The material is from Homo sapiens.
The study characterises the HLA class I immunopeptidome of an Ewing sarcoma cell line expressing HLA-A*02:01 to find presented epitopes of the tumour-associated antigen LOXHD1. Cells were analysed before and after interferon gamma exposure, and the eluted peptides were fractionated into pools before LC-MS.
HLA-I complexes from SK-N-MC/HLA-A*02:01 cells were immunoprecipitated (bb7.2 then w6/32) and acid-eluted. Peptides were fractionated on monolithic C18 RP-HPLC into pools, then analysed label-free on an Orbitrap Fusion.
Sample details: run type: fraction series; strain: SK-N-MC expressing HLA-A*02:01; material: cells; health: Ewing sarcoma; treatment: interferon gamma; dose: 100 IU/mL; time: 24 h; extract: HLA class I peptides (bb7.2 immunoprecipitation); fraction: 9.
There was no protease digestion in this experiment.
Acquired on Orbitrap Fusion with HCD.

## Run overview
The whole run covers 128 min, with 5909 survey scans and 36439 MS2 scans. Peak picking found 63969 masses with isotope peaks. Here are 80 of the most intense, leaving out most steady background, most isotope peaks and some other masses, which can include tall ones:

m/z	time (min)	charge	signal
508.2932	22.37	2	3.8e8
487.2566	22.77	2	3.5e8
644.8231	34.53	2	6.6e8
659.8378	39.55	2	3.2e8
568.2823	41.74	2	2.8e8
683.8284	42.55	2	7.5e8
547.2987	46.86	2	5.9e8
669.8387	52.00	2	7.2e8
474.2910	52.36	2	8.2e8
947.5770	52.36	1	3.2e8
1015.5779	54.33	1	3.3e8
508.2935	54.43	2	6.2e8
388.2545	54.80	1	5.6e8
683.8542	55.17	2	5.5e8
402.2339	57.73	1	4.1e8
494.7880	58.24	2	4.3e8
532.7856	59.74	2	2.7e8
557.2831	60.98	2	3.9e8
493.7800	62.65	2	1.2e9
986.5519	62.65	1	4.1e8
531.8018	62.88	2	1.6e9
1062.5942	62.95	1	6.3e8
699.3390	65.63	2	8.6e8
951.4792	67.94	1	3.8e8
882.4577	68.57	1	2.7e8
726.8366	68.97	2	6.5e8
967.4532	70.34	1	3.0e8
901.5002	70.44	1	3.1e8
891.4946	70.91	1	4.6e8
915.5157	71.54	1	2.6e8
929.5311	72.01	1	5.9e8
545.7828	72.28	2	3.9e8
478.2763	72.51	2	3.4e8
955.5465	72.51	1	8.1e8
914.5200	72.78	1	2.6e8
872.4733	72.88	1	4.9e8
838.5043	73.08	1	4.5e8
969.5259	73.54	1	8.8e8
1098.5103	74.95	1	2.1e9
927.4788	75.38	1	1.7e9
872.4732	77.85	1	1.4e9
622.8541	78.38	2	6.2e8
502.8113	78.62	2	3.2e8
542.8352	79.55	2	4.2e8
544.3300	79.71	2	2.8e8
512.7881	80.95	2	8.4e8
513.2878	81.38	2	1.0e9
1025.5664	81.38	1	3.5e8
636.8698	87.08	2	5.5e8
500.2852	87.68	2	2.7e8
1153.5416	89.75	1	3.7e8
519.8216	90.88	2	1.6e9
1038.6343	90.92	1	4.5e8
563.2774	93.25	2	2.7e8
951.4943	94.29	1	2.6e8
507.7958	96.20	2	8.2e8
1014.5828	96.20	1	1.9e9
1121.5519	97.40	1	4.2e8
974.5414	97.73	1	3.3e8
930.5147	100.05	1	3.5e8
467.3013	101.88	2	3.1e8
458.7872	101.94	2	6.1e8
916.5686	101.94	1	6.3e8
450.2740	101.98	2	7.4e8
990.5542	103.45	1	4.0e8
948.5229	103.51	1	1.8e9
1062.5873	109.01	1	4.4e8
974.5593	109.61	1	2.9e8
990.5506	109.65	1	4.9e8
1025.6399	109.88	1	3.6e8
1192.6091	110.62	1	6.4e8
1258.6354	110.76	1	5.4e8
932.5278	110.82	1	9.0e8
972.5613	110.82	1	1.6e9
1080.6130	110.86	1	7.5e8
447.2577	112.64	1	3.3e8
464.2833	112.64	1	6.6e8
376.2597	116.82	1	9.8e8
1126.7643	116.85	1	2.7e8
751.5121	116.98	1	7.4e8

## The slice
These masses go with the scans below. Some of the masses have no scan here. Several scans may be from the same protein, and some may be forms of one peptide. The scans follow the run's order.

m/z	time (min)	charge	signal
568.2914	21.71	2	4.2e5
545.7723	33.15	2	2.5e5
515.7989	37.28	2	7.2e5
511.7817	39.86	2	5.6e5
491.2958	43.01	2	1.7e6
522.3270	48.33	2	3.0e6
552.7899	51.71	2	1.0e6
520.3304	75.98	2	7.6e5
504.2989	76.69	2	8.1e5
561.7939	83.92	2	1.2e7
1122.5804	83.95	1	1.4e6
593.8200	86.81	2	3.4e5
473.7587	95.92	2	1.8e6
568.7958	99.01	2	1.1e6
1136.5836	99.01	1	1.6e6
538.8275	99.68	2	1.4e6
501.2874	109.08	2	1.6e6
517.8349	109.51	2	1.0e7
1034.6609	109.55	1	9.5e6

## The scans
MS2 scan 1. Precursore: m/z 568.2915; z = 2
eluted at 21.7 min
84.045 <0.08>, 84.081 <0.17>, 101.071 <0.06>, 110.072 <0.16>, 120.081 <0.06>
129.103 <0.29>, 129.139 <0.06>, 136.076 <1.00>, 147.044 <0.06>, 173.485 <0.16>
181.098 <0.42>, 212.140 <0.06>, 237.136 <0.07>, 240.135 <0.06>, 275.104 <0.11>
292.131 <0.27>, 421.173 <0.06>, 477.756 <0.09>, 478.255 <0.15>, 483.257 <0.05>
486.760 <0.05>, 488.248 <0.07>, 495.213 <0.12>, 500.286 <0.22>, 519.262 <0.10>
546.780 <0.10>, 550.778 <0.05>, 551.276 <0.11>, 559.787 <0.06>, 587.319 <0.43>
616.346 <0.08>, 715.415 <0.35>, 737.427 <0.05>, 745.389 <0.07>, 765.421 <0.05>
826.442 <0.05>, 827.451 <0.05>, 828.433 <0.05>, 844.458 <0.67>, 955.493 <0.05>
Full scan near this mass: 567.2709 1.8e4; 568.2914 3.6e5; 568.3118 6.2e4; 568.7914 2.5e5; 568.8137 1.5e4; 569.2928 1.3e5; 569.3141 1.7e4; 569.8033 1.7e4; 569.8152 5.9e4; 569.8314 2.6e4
Putative peptide: YQEKSPREV (0.99)
Fragment ions:
mz,ion
500.286,y4
587.319,y5
715.415,y6
844.458,y7
486.760,y8++
292.131,b2
421.173,b3
483.257,y4-NH3
826.442,y7-H2O
955.493,y8-NH3
477.756,y8-H2O++
275.104,b2-NH3
559.787,prec-NH3++
84.045,imm. E-H2O
84.081,imm. K-NH3
101.071,imm. Q
136.076,imm. Y

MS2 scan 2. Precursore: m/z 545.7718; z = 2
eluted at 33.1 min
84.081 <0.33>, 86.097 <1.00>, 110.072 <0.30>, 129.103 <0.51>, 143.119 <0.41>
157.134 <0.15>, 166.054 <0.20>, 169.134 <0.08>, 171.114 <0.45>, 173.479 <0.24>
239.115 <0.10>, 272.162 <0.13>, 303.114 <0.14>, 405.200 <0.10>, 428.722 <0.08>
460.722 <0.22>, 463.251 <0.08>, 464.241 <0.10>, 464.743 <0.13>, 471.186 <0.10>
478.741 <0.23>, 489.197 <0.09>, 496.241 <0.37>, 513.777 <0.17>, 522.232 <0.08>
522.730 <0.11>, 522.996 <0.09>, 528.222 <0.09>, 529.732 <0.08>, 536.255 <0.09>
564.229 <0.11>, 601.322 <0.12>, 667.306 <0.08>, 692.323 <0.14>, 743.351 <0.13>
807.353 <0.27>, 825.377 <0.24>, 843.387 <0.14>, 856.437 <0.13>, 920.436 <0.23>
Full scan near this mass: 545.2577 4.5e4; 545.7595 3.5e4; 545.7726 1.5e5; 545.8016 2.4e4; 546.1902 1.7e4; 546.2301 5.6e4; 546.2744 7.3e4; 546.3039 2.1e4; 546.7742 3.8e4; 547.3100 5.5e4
Putative peptide: VALDKNFHM(ox) (0.99)
Fragment ions:
mz,ion
166.054,y1
303.114,y2
564.229,y4
692.323,y5
807.353,y6
920.436,y7
460.722,y7++
496.241,y8++
171.114,b2
463.251,b8++
239.115,y2-CH4SO
743.351,y6-CH4SO
856.437,y7-CH4SO
428.722,y7-CH4SO++
464.241,y8-CH4SO++
143.119,a2
513.777,prec-CH4SO++
84.081,imm. K-NH3
86.097,imm. L/I
110.072,imm. H

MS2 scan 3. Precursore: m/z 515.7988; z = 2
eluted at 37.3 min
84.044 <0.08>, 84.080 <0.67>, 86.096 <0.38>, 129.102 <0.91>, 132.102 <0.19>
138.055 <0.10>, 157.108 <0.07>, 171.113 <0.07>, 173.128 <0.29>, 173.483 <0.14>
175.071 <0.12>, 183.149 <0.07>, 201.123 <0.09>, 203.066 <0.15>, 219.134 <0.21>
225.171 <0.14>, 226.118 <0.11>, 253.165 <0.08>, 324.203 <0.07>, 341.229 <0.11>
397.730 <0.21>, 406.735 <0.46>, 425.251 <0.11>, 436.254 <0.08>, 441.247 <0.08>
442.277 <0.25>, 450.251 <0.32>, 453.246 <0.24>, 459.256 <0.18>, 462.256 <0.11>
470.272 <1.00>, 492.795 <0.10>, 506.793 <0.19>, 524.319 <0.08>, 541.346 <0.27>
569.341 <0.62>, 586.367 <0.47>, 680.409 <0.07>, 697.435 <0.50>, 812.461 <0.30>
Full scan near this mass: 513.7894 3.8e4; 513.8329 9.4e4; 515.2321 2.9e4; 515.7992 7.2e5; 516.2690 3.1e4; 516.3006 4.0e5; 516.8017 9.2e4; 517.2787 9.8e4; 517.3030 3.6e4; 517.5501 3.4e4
Putative peptide: RLAEVKDSL (0.99)
Fragment ions:
mz,ion
132.102,y1
219.134,y2
462.256,y4
341.229,b3
470.272,b4
569.341,b5
697.435,b6
812.461,b7
406.735,b7++
450.251,b8++
201.123,y2-H2O
253.165,b2-NH3
324.203,b3-NH3
453.246,b4-NH3
680.409,b6-NH3
397.730,b7-H2O++
441.247,b8-H2O++
442.277,a4
541.346,a5
506.793,prec-H2O++
175.071,int(DS-CO)
203.066,int(DS)
84.044,imm. E-H2O
84.080,imm. K-NH3
86.096,imm. L/I

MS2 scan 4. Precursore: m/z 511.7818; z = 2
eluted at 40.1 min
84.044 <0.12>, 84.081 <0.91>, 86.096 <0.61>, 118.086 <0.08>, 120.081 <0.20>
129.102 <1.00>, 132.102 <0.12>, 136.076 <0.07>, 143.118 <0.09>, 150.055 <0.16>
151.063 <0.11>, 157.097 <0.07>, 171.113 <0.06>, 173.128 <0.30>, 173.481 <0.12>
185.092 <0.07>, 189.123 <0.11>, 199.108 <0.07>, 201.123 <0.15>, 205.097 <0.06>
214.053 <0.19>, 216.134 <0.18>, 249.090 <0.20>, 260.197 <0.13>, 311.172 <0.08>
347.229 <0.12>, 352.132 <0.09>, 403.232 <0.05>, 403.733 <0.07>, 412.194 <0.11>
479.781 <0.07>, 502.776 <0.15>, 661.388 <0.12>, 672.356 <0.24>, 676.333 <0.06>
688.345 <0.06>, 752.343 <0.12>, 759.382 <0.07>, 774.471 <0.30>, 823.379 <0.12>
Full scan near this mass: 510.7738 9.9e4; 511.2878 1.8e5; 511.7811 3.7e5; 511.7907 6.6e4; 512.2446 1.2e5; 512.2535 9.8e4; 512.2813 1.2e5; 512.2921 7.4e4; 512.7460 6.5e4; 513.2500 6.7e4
Putative peptide: TM(ox)LNTVSKI (0.99)
Fragment ions:
mz,ion
132.102,y1
260.197,y2
347.229,y3
661.388,y6
774.471,y7
249.090,b2
676.333,b6
185.092,b2-CH4SO
479.781,prec-CH4SO++
502.776,prec-H2O++
84.081,imm. K-NH3
86.096,imm. L/I

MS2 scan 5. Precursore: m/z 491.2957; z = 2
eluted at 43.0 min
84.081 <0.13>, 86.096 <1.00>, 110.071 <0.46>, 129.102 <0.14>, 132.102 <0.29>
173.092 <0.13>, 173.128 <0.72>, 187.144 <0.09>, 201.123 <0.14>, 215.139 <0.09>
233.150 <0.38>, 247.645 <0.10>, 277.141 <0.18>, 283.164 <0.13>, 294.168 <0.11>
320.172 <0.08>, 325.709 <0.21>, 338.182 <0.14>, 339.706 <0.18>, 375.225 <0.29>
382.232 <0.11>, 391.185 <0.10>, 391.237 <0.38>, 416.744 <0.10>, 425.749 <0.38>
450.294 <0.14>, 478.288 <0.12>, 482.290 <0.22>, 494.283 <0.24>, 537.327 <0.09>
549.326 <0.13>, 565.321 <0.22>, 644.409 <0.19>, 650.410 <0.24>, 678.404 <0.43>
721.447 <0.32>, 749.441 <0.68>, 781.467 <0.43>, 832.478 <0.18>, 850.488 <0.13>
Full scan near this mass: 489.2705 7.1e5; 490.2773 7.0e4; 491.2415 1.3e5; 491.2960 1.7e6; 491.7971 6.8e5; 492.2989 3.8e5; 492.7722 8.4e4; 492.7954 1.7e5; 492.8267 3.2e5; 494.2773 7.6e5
Putative peptide: SLHRALATL (0.99)
Fragment ions:
mz,ion
132.102,y1
233.150,y2
644.409,y6
781.467,y7
391.237,y7++
201.123,b2
338.182,b3
494.283,b4
247.645,b4++
565.321,b5
283.164,b5++
678.404,b6
339.706,b6++
749.441,b7
375.225,b7++
850.488,b8
425.749,b8++
215.139,y2-H2O
382.232,y7-H2O++
320.172,b3-H2O
832.478,b8-H2O
416.744,b8-H2O++
173.128,a2
537.327,a5
650.410,a6
721.447,a7
482.290,prec-H2O++
173.092,int(AT)
294.168,int(HR)
478.288,int(LHRA)
86.096,imm. L/I
110.071,imm. H

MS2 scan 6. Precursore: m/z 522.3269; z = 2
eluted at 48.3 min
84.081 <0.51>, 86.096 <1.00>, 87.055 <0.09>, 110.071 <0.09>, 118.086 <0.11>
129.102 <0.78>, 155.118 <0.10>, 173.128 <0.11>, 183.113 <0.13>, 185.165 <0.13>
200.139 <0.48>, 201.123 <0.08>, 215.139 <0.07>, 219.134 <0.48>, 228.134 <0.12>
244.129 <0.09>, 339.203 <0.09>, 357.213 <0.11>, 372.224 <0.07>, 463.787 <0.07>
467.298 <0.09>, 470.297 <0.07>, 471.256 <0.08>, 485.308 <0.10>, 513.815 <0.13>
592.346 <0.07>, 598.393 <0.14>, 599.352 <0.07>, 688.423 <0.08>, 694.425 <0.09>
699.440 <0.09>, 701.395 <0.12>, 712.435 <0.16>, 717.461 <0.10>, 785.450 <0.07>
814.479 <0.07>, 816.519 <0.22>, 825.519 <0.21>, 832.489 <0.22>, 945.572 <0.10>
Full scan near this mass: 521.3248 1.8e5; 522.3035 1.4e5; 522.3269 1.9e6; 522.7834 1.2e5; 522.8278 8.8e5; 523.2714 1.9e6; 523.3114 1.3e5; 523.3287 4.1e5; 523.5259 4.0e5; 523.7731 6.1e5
Putative peptide: NLKDKIITV (0.98)
Fragment ions:
mz,ion
118.086,y1
219.134,y2
688.423,y6
816.519,y7
228.134,b2
471.256,b4
599.352,b5
712.435,b6
825.519,b7
463.787,b8++
201.123,y2-H2O
339.203,b3-NH3
694.425,b6-H2O
87.055,a1
200.139,a2
513.815,prec-NH3++
215.139,int(IT)
244.129,int(KD)
357.213,int(LKD)
372.224,int(KDK)
470.297,int(DKII)
485.308,int(LKDK)
84.081,imm. K-NH3
86.096,imm. L/I
Another precursor seems to contribute: VLDSRTLKL (2+), giving y6 717.461, b7 785.450, y7 832.489, y8 945.572

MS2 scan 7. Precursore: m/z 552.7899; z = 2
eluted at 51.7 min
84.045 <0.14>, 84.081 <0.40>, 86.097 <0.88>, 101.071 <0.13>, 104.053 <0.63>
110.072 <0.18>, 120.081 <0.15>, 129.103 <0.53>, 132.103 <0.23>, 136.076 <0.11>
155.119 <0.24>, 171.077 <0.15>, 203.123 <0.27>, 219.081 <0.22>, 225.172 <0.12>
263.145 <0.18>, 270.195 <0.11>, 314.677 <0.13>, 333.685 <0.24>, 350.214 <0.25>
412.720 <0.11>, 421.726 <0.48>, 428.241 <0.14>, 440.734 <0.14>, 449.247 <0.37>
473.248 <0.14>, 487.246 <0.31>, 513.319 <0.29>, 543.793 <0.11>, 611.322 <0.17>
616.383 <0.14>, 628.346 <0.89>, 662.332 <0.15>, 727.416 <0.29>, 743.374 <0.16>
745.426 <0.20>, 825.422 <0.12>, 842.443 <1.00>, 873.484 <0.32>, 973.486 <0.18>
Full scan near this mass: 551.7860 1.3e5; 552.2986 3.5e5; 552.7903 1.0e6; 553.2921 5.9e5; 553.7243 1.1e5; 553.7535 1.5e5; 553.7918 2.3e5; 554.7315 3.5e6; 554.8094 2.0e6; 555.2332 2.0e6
Putative peptide: RLKDDVDML (0.99)
Fragment ions:
mz,ion
132.103,y1
263.145,y2
270.195,b2
513.319,b4
628.346,b5
314.677,b5++
727.416,b6
842.443,b7
421.726,b7++
973.486,b8
487.246,b8++
611.322,b5-NH3
825.422,b7-NH3
412.720,b7-H2O++
543.793,prec-H2O++
84.081,imm. K-NH3
86.097,imm. L/I
104.053,imm. M

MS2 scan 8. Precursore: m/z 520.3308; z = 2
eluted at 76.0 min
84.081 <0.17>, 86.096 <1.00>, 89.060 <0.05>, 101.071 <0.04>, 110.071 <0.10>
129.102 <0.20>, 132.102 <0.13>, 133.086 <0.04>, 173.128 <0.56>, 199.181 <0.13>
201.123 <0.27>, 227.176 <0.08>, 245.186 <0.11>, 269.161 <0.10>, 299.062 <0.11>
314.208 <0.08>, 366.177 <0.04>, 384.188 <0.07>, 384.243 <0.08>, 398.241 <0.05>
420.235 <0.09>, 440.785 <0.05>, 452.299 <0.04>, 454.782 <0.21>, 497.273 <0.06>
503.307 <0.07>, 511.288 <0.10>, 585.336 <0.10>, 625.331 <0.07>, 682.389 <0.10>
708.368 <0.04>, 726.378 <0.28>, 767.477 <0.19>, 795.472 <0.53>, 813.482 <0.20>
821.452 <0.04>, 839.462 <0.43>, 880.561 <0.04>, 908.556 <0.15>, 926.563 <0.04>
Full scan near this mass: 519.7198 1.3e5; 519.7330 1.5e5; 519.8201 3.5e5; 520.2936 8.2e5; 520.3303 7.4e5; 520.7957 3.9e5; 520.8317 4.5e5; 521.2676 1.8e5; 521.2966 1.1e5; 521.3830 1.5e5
Putative peptide: ILSRDPLLL (0.99)
Fragment ions:
mz,ion
132.102,y1
245.186,y2
813.482,y7
926.563,y8
227.176,b2
314.208,b3
585.336,b5
682.389,b6
795.472,b7
398.241,b7++
908.556,b8
454.782,b8++
452.299,b4-H2O
199.181,a2
767.477,a7
880.561,a8
173.128,int(LS-CO)
201.123,int(LS)
86.096,imm. L/I

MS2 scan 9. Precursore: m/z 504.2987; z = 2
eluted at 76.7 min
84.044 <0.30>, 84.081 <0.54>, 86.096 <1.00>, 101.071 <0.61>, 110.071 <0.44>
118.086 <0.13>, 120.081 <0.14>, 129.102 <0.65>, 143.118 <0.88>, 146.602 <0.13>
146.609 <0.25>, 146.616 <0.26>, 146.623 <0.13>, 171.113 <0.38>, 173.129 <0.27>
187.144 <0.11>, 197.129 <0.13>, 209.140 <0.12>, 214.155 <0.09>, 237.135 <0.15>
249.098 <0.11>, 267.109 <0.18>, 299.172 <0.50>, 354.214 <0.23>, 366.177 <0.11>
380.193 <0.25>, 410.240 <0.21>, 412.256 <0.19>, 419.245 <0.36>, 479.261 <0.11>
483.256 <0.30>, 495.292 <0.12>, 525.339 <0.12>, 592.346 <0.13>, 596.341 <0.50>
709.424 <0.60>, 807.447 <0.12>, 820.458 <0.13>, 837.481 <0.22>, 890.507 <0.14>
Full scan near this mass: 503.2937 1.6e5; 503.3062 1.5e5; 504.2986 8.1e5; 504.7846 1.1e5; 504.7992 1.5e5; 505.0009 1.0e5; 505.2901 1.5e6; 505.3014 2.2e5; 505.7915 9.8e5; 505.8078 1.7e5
Putative peptide: GLQILEHVV (0.99)
Fragment ions:
mz,ion
118.086,y1
354.214,y3
483.256,y4
596.341,y5
709.424,y6
837.481,y7
419.245,y7++
171.113,b2
299.172,b3
412.256,b4
525.339,b5
890.507,b8
820.458,y7-NH3
410.240,y7-H2O++
143.118,a2
495.292,prec-H2O++
209.140,int(HV-CO)
237.135,int(HV)
249.098,int(EH-H2O)
267.109,int(EH)
366.177,int(EHV)
380.193,int(LEH)
479.261,int(LEHV)
84.044,imm. E-H2O
86.096,imm. L/I
101.071,imm. Q
110.071,imm. H

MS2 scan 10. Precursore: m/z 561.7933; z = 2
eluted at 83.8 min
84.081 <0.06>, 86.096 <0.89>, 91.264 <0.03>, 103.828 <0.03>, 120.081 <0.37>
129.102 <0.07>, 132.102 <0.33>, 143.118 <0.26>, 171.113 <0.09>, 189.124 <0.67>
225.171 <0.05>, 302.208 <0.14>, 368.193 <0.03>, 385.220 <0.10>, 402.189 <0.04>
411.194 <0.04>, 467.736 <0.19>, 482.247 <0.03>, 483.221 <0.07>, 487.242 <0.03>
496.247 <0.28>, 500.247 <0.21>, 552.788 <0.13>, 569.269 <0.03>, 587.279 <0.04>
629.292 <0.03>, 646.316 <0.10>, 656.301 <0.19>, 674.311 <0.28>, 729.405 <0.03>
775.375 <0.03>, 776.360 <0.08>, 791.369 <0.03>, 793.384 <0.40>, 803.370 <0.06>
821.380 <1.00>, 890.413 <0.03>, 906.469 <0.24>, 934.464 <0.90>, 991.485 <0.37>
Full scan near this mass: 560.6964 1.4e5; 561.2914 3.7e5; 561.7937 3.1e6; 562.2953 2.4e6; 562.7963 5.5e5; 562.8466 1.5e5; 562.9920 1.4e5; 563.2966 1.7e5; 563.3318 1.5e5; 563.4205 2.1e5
Putative peptide: RLDDSSFLGL (0.99)
Fragment ions:
mz,ion
132.102,y1
189.124,y2
302.208,y3
385.220,b3
500.247,b4
587.279,b5
674.311,b6
821.380,b7
411.194,b7++
934.464,b8
467.736,b8++
991.485,b9
496.247,b9++
171.113,y2-H2O
368.193,b3-NH3
483.221,b4-NH3
569.269,b5-H2O
656.301,b6-H2O
803.370,b7-H2O
402.189,b7-H2O++
487.242,b9-H2O++
646.316,a6
793.384,a7
906.469,a8
552.788,prec-H2O++
86.096,imm. L/I
120.081,imm. F

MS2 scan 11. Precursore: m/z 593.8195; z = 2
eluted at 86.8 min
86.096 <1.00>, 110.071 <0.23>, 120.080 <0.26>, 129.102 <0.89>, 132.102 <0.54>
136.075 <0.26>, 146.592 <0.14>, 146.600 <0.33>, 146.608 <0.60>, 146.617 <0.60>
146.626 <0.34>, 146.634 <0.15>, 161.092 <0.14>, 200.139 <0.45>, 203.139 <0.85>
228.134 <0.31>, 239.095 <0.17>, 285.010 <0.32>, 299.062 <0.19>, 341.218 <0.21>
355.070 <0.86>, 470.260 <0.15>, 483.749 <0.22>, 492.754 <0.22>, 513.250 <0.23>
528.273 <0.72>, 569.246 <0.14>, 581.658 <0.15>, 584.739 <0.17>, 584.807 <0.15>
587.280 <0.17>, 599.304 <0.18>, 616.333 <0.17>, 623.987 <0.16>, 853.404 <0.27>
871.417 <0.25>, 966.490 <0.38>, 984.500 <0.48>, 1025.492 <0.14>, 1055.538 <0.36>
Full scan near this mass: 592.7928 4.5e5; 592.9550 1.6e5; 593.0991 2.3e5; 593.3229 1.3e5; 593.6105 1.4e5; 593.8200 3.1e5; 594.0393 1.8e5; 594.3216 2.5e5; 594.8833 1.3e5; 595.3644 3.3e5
Putative peptide: NLLEEQGSIAL (0.99)
Fragment ions:
mz,ion
132.102,y1
203.139,y2
228.134,b2
341.218,b3
470.260,b4
599.304,b5
871.417,b8
984.500,b9
1055.538,b10
853.404,b8-H2O
966.490,b9-H2O
200.139,a2
86.096,imm. L/I

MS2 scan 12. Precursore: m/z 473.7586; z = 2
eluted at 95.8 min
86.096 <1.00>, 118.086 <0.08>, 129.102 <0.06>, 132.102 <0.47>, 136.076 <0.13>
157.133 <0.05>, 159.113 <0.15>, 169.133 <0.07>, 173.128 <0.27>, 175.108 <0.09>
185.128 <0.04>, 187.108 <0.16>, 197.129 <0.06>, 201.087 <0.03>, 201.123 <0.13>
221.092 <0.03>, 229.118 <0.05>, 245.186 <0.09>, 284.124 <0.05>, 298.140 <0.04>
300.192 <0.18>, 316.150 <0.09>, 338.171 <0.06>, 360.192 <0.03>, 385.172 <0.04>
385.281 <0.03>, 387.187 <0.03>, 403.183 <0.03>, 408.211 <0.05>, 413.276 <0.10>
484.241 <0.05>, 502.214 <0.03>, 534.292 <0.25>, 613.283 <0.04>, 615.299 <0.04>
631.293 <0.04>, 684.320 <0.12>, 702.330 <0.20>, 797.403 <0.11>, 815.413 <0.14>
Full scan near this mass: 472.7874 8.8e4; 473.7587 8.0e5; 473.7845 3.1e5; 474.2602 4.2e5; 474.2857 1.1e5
Putative peptide: SLDSVEALL (0.50); or SLDSVEALI (0.50)
Mass alone cannot separate the I and L versions.
Fragment ions for the first candidate:
mz,ion
132.102,y1
245.186,y2
201.123,b2
316.150,b3
403.183,b4
631.293,b6
702.330,b7
815.413,b8
298.140,b3-H2O
385.172,b4-H2O
484.241,b5-H2O
613.283,b6-H2O
684.320,b7-H2O
797.403,b8-H2O
173.128,a2
157.133,int(AL-CO)
159.113,int(SV-CO)
185.128,int(AL)
187.108,int(SV)
201.087,int(EA)
229.118,int(LD)
387.187,int(SVEA)
86.096,imm. L/I

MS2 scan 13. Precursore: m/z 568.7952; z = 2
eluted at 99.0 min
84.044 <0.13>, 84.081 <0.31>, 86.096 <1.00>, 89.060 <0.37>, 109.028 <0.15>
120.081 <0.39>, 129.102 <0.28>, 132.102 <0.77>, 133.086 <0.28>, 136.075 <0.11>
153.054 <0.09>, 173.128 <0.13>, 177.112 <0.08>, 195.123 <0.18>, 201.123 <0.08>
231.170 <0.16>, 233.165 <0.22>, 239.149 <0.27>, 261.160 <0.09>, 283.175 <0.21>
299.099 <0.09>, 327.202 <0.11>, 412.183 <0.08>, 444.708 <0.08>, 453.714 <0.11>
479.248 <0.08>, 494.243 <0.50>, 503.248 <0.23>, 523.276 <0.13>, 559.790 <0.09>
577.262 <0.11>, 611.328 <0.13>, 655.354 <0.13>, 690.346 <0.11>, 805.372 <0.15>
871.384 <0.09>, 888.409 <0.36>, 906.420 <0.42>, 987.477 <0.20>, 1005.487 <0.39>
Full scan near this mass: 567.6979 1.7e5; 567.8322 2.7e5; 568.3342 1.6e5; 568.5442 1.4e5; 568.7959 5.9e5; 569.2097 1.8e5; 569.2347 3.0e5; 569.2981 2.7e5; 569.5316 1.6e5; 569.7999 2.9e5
Putative peptide: FLDNSLDTVL (0.99)
Fragment ions:
mz,ion
132.102,y1
231.170,y2
261.160,b2
577.262,b5
690.346,b6
805.372,b7
906.420,b8
1005.487,b9
888.409,b8-H2O
987.477,b9-H2O
233.165,a2
559.790,prec-H2O++
173.128,int(SL-CO)
201.123,int(SL)
86.096,imm. L/I
120.081,imm. F

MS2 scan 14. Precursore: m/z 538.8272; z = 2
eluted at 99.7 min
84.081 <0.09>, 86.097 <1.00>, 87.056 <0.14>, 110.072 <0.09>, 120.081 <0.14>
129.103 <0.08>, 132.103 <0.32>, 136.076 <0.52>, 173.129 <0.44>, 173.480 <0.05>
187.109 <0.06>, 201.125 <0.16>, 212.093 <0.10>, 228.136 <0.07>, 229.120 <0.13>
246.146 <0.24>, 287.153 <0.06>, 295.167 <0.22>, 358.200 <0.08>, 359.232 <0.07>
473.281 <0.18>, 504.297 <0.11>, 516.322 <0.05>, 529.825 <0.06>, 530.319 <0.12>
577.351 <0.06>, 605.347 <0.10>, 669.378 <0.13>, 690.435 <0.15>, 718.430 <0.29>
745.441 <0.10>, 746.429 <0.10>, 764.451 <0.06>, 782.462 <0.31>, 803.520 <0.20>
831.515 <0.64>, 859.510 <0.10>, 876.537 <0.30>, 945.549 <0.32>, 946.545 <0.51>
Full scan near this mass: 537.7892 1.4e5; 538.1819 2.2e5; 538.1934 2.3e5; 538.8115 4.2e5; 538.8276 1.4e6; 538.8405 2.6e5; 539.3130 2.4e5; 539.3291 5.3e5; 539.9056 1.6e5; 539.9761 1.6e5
Putative peptide: SLFRTLLNL (0.99)
Fragment ions:
mz,ion
132.103,y1
246.146,y2
359.232,y3
876.537,y7
201.125,b2
504.297,b4
605.347,b5
718.430,b6
831.515,b7
473.281,b8++
228.136,y2-H2O
229.120,y2-NH3
859.510,y7-NH3
173.129,a2
577.351,a5
690.435,a6
803.520,a7
529.825,prec-H2O++
530.319,prec-NH3++
86.097,imm. L/I
87.056,imm. N
120.081,imm. F

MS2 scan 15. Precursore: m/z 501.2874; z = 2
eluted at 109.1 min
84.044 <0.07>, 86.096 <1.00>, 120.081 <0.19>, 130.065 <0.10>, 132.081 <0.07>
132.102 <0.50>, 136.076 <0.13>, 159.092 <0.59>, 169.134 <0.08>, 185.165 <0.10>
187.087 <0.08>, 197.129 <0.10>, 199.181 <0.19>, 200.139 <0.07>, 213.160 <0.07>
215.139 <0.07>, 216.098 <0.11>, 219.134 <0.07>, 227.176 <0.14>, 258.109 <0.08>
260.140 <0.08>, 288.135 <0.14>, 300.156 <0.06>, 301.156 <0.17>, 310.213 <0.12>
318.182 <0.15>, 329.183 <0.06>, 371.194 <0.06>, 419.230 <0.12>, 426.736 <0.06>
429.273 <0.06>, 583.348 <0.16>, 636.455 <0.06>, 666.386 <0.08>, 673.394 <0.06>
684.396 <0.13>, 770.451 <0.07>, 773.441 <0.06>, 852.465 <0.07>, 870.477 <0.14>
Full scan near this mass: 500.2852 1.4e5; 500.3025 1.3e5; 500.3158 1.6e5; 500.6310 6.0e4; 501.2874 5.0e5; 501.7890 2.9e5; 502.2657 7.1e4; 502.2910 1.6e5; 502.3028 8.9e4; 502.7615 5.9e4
Putative peptide: LLADAVTWL (0.98)
Fragment ions:
mz,ion
132.102,y1
318.182,y2
419.230,y3
227.176,b2
583.348,b6
684.396,b7
870.477,b8
666.386,b7-H2O
852.465,b8-H2O
199.181,a2
258.109,int(ADA)
260.140,int(TW-CO)
288.135,int(TW)
300.156,int(LAD)
371.194,int(LADA)
86.096,imm. L/I
159.092,imm. W

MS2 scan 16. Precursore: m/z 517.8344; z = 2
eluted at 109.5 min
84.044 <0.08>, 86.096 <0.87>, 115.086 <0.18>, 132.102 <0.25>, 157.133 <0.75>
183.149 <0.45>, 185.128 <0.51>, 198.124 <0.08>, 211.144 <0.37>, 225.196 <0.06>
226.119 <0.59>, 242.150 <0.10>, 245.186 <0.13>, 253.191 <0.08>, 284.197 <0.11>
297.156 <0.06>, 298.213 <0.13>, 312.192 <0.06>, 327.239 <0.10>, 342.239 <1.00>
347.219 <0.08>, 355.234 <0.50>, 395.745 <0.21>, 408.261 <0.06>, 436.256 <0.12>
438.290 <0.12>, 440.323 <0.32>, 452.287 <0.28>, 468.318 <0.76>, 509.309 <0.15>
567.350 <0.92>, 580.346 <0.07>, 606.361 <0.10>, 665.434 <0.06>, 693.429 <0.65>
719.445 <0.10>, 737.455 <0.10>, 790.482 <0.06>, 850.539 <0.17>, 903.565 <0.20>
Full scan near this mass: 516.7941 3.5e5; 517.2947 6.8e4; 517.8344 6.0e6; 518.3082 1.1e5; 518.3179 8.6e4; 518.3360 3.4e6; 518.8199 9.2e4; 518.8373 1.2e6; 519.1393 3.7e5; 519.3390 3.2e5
Putative peptide: AILGLPQPLL (0.99)
Fragment ions:
mz,ion
132.102,y1
245.186,y2
342.239,y3
567.350,y5
737.455,y7
850.539,y8
185.128,b2
298.213,b3
355.234,b4
468.318,b5
693.429,b7
790.482,b8
903.565,b9
452.287,y4-H2O
157.133,a2
327.239,a4
440.323,a5
665.434,a7
183.149,int(LP-CO)
198.124,int(PQ-CO)
211.144,int(LP)
226.119,int(PQ)
284.197,int(ILG)
436.256,int(LPQP)
84.044,imm. Q-NH3
86.096,imm. L/I

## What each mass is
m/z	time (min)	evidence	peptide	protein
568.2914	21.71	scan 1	YQEKSPREV	SPTAN1
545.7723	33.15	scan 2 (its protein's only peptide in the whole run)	VALDKNFHM(ox)	ZYX (rests on one peptide)
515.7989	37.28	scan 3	RLAEVKDSL	SH3GL1
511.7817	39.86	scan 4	TM(ox)LNTVSKI	SH3GL1
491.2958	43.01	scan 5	SLHRALATL	SMU1
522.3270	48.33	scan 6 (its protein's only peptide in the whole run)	NLKDKIITV	CCDC122 (rests on one peptide)
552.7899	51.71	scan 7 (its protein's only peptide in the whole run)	RLKDDVDML	DLG5 (rests on one peptide)
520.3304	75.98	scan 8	ILSRDPLLL	XPO5
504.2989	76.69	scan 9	GLQILEHVV	XPO5
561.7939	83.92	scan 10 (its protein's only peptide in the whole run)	RLDDSSFLGL	LRIG3 (rests on one peptide)
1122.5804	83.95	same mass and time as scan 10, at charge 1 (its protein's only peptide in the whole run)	RLDDSSFLGL	LRIG3 (rests on one peptide)
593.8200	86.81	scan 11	NLLEEQGSIAL	SPTAN1
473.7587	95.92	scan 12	SLDSVEALL (I or L uncertain)	SPTAN1
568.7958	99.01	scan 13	FLDNSLDTVL	SPART
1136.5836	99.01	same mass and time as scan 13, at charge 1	FLDNSLDTVL	SPART
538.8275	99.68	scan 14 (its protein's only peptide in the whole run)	SLFRTLLNL	FHIP1B (rests on one peptide)
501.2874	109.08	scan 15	LLADAVTWL	XPO5
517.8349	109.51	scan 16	AILGLPQPLL	XPO5
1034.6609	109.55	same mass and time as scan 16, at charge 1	AILGLPQPLL	XPO5

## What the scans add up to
- Scans 1, 11 and 12: 3 peptides of Spectrin alpha chain, non-erythrocytic 1 (SPTAN1, Q13813). These scans cover residues 498-506, 978-986 and 1034-1044 of its 2472 residues.
- Scans 3 and 4: 2 peptides of Endophilin-A2 (SH3GL1, Q99961). These scans cover residues 69-77 and 123-131 of its 368 residues.
- Scans 8, 9, 15 and 16: 4 peptides of Exportin-5 (XPO5, Q9HAV4). These scans cover residues 67-75, 383-391, 812-821 and 1064-1072 of its 1204 residues.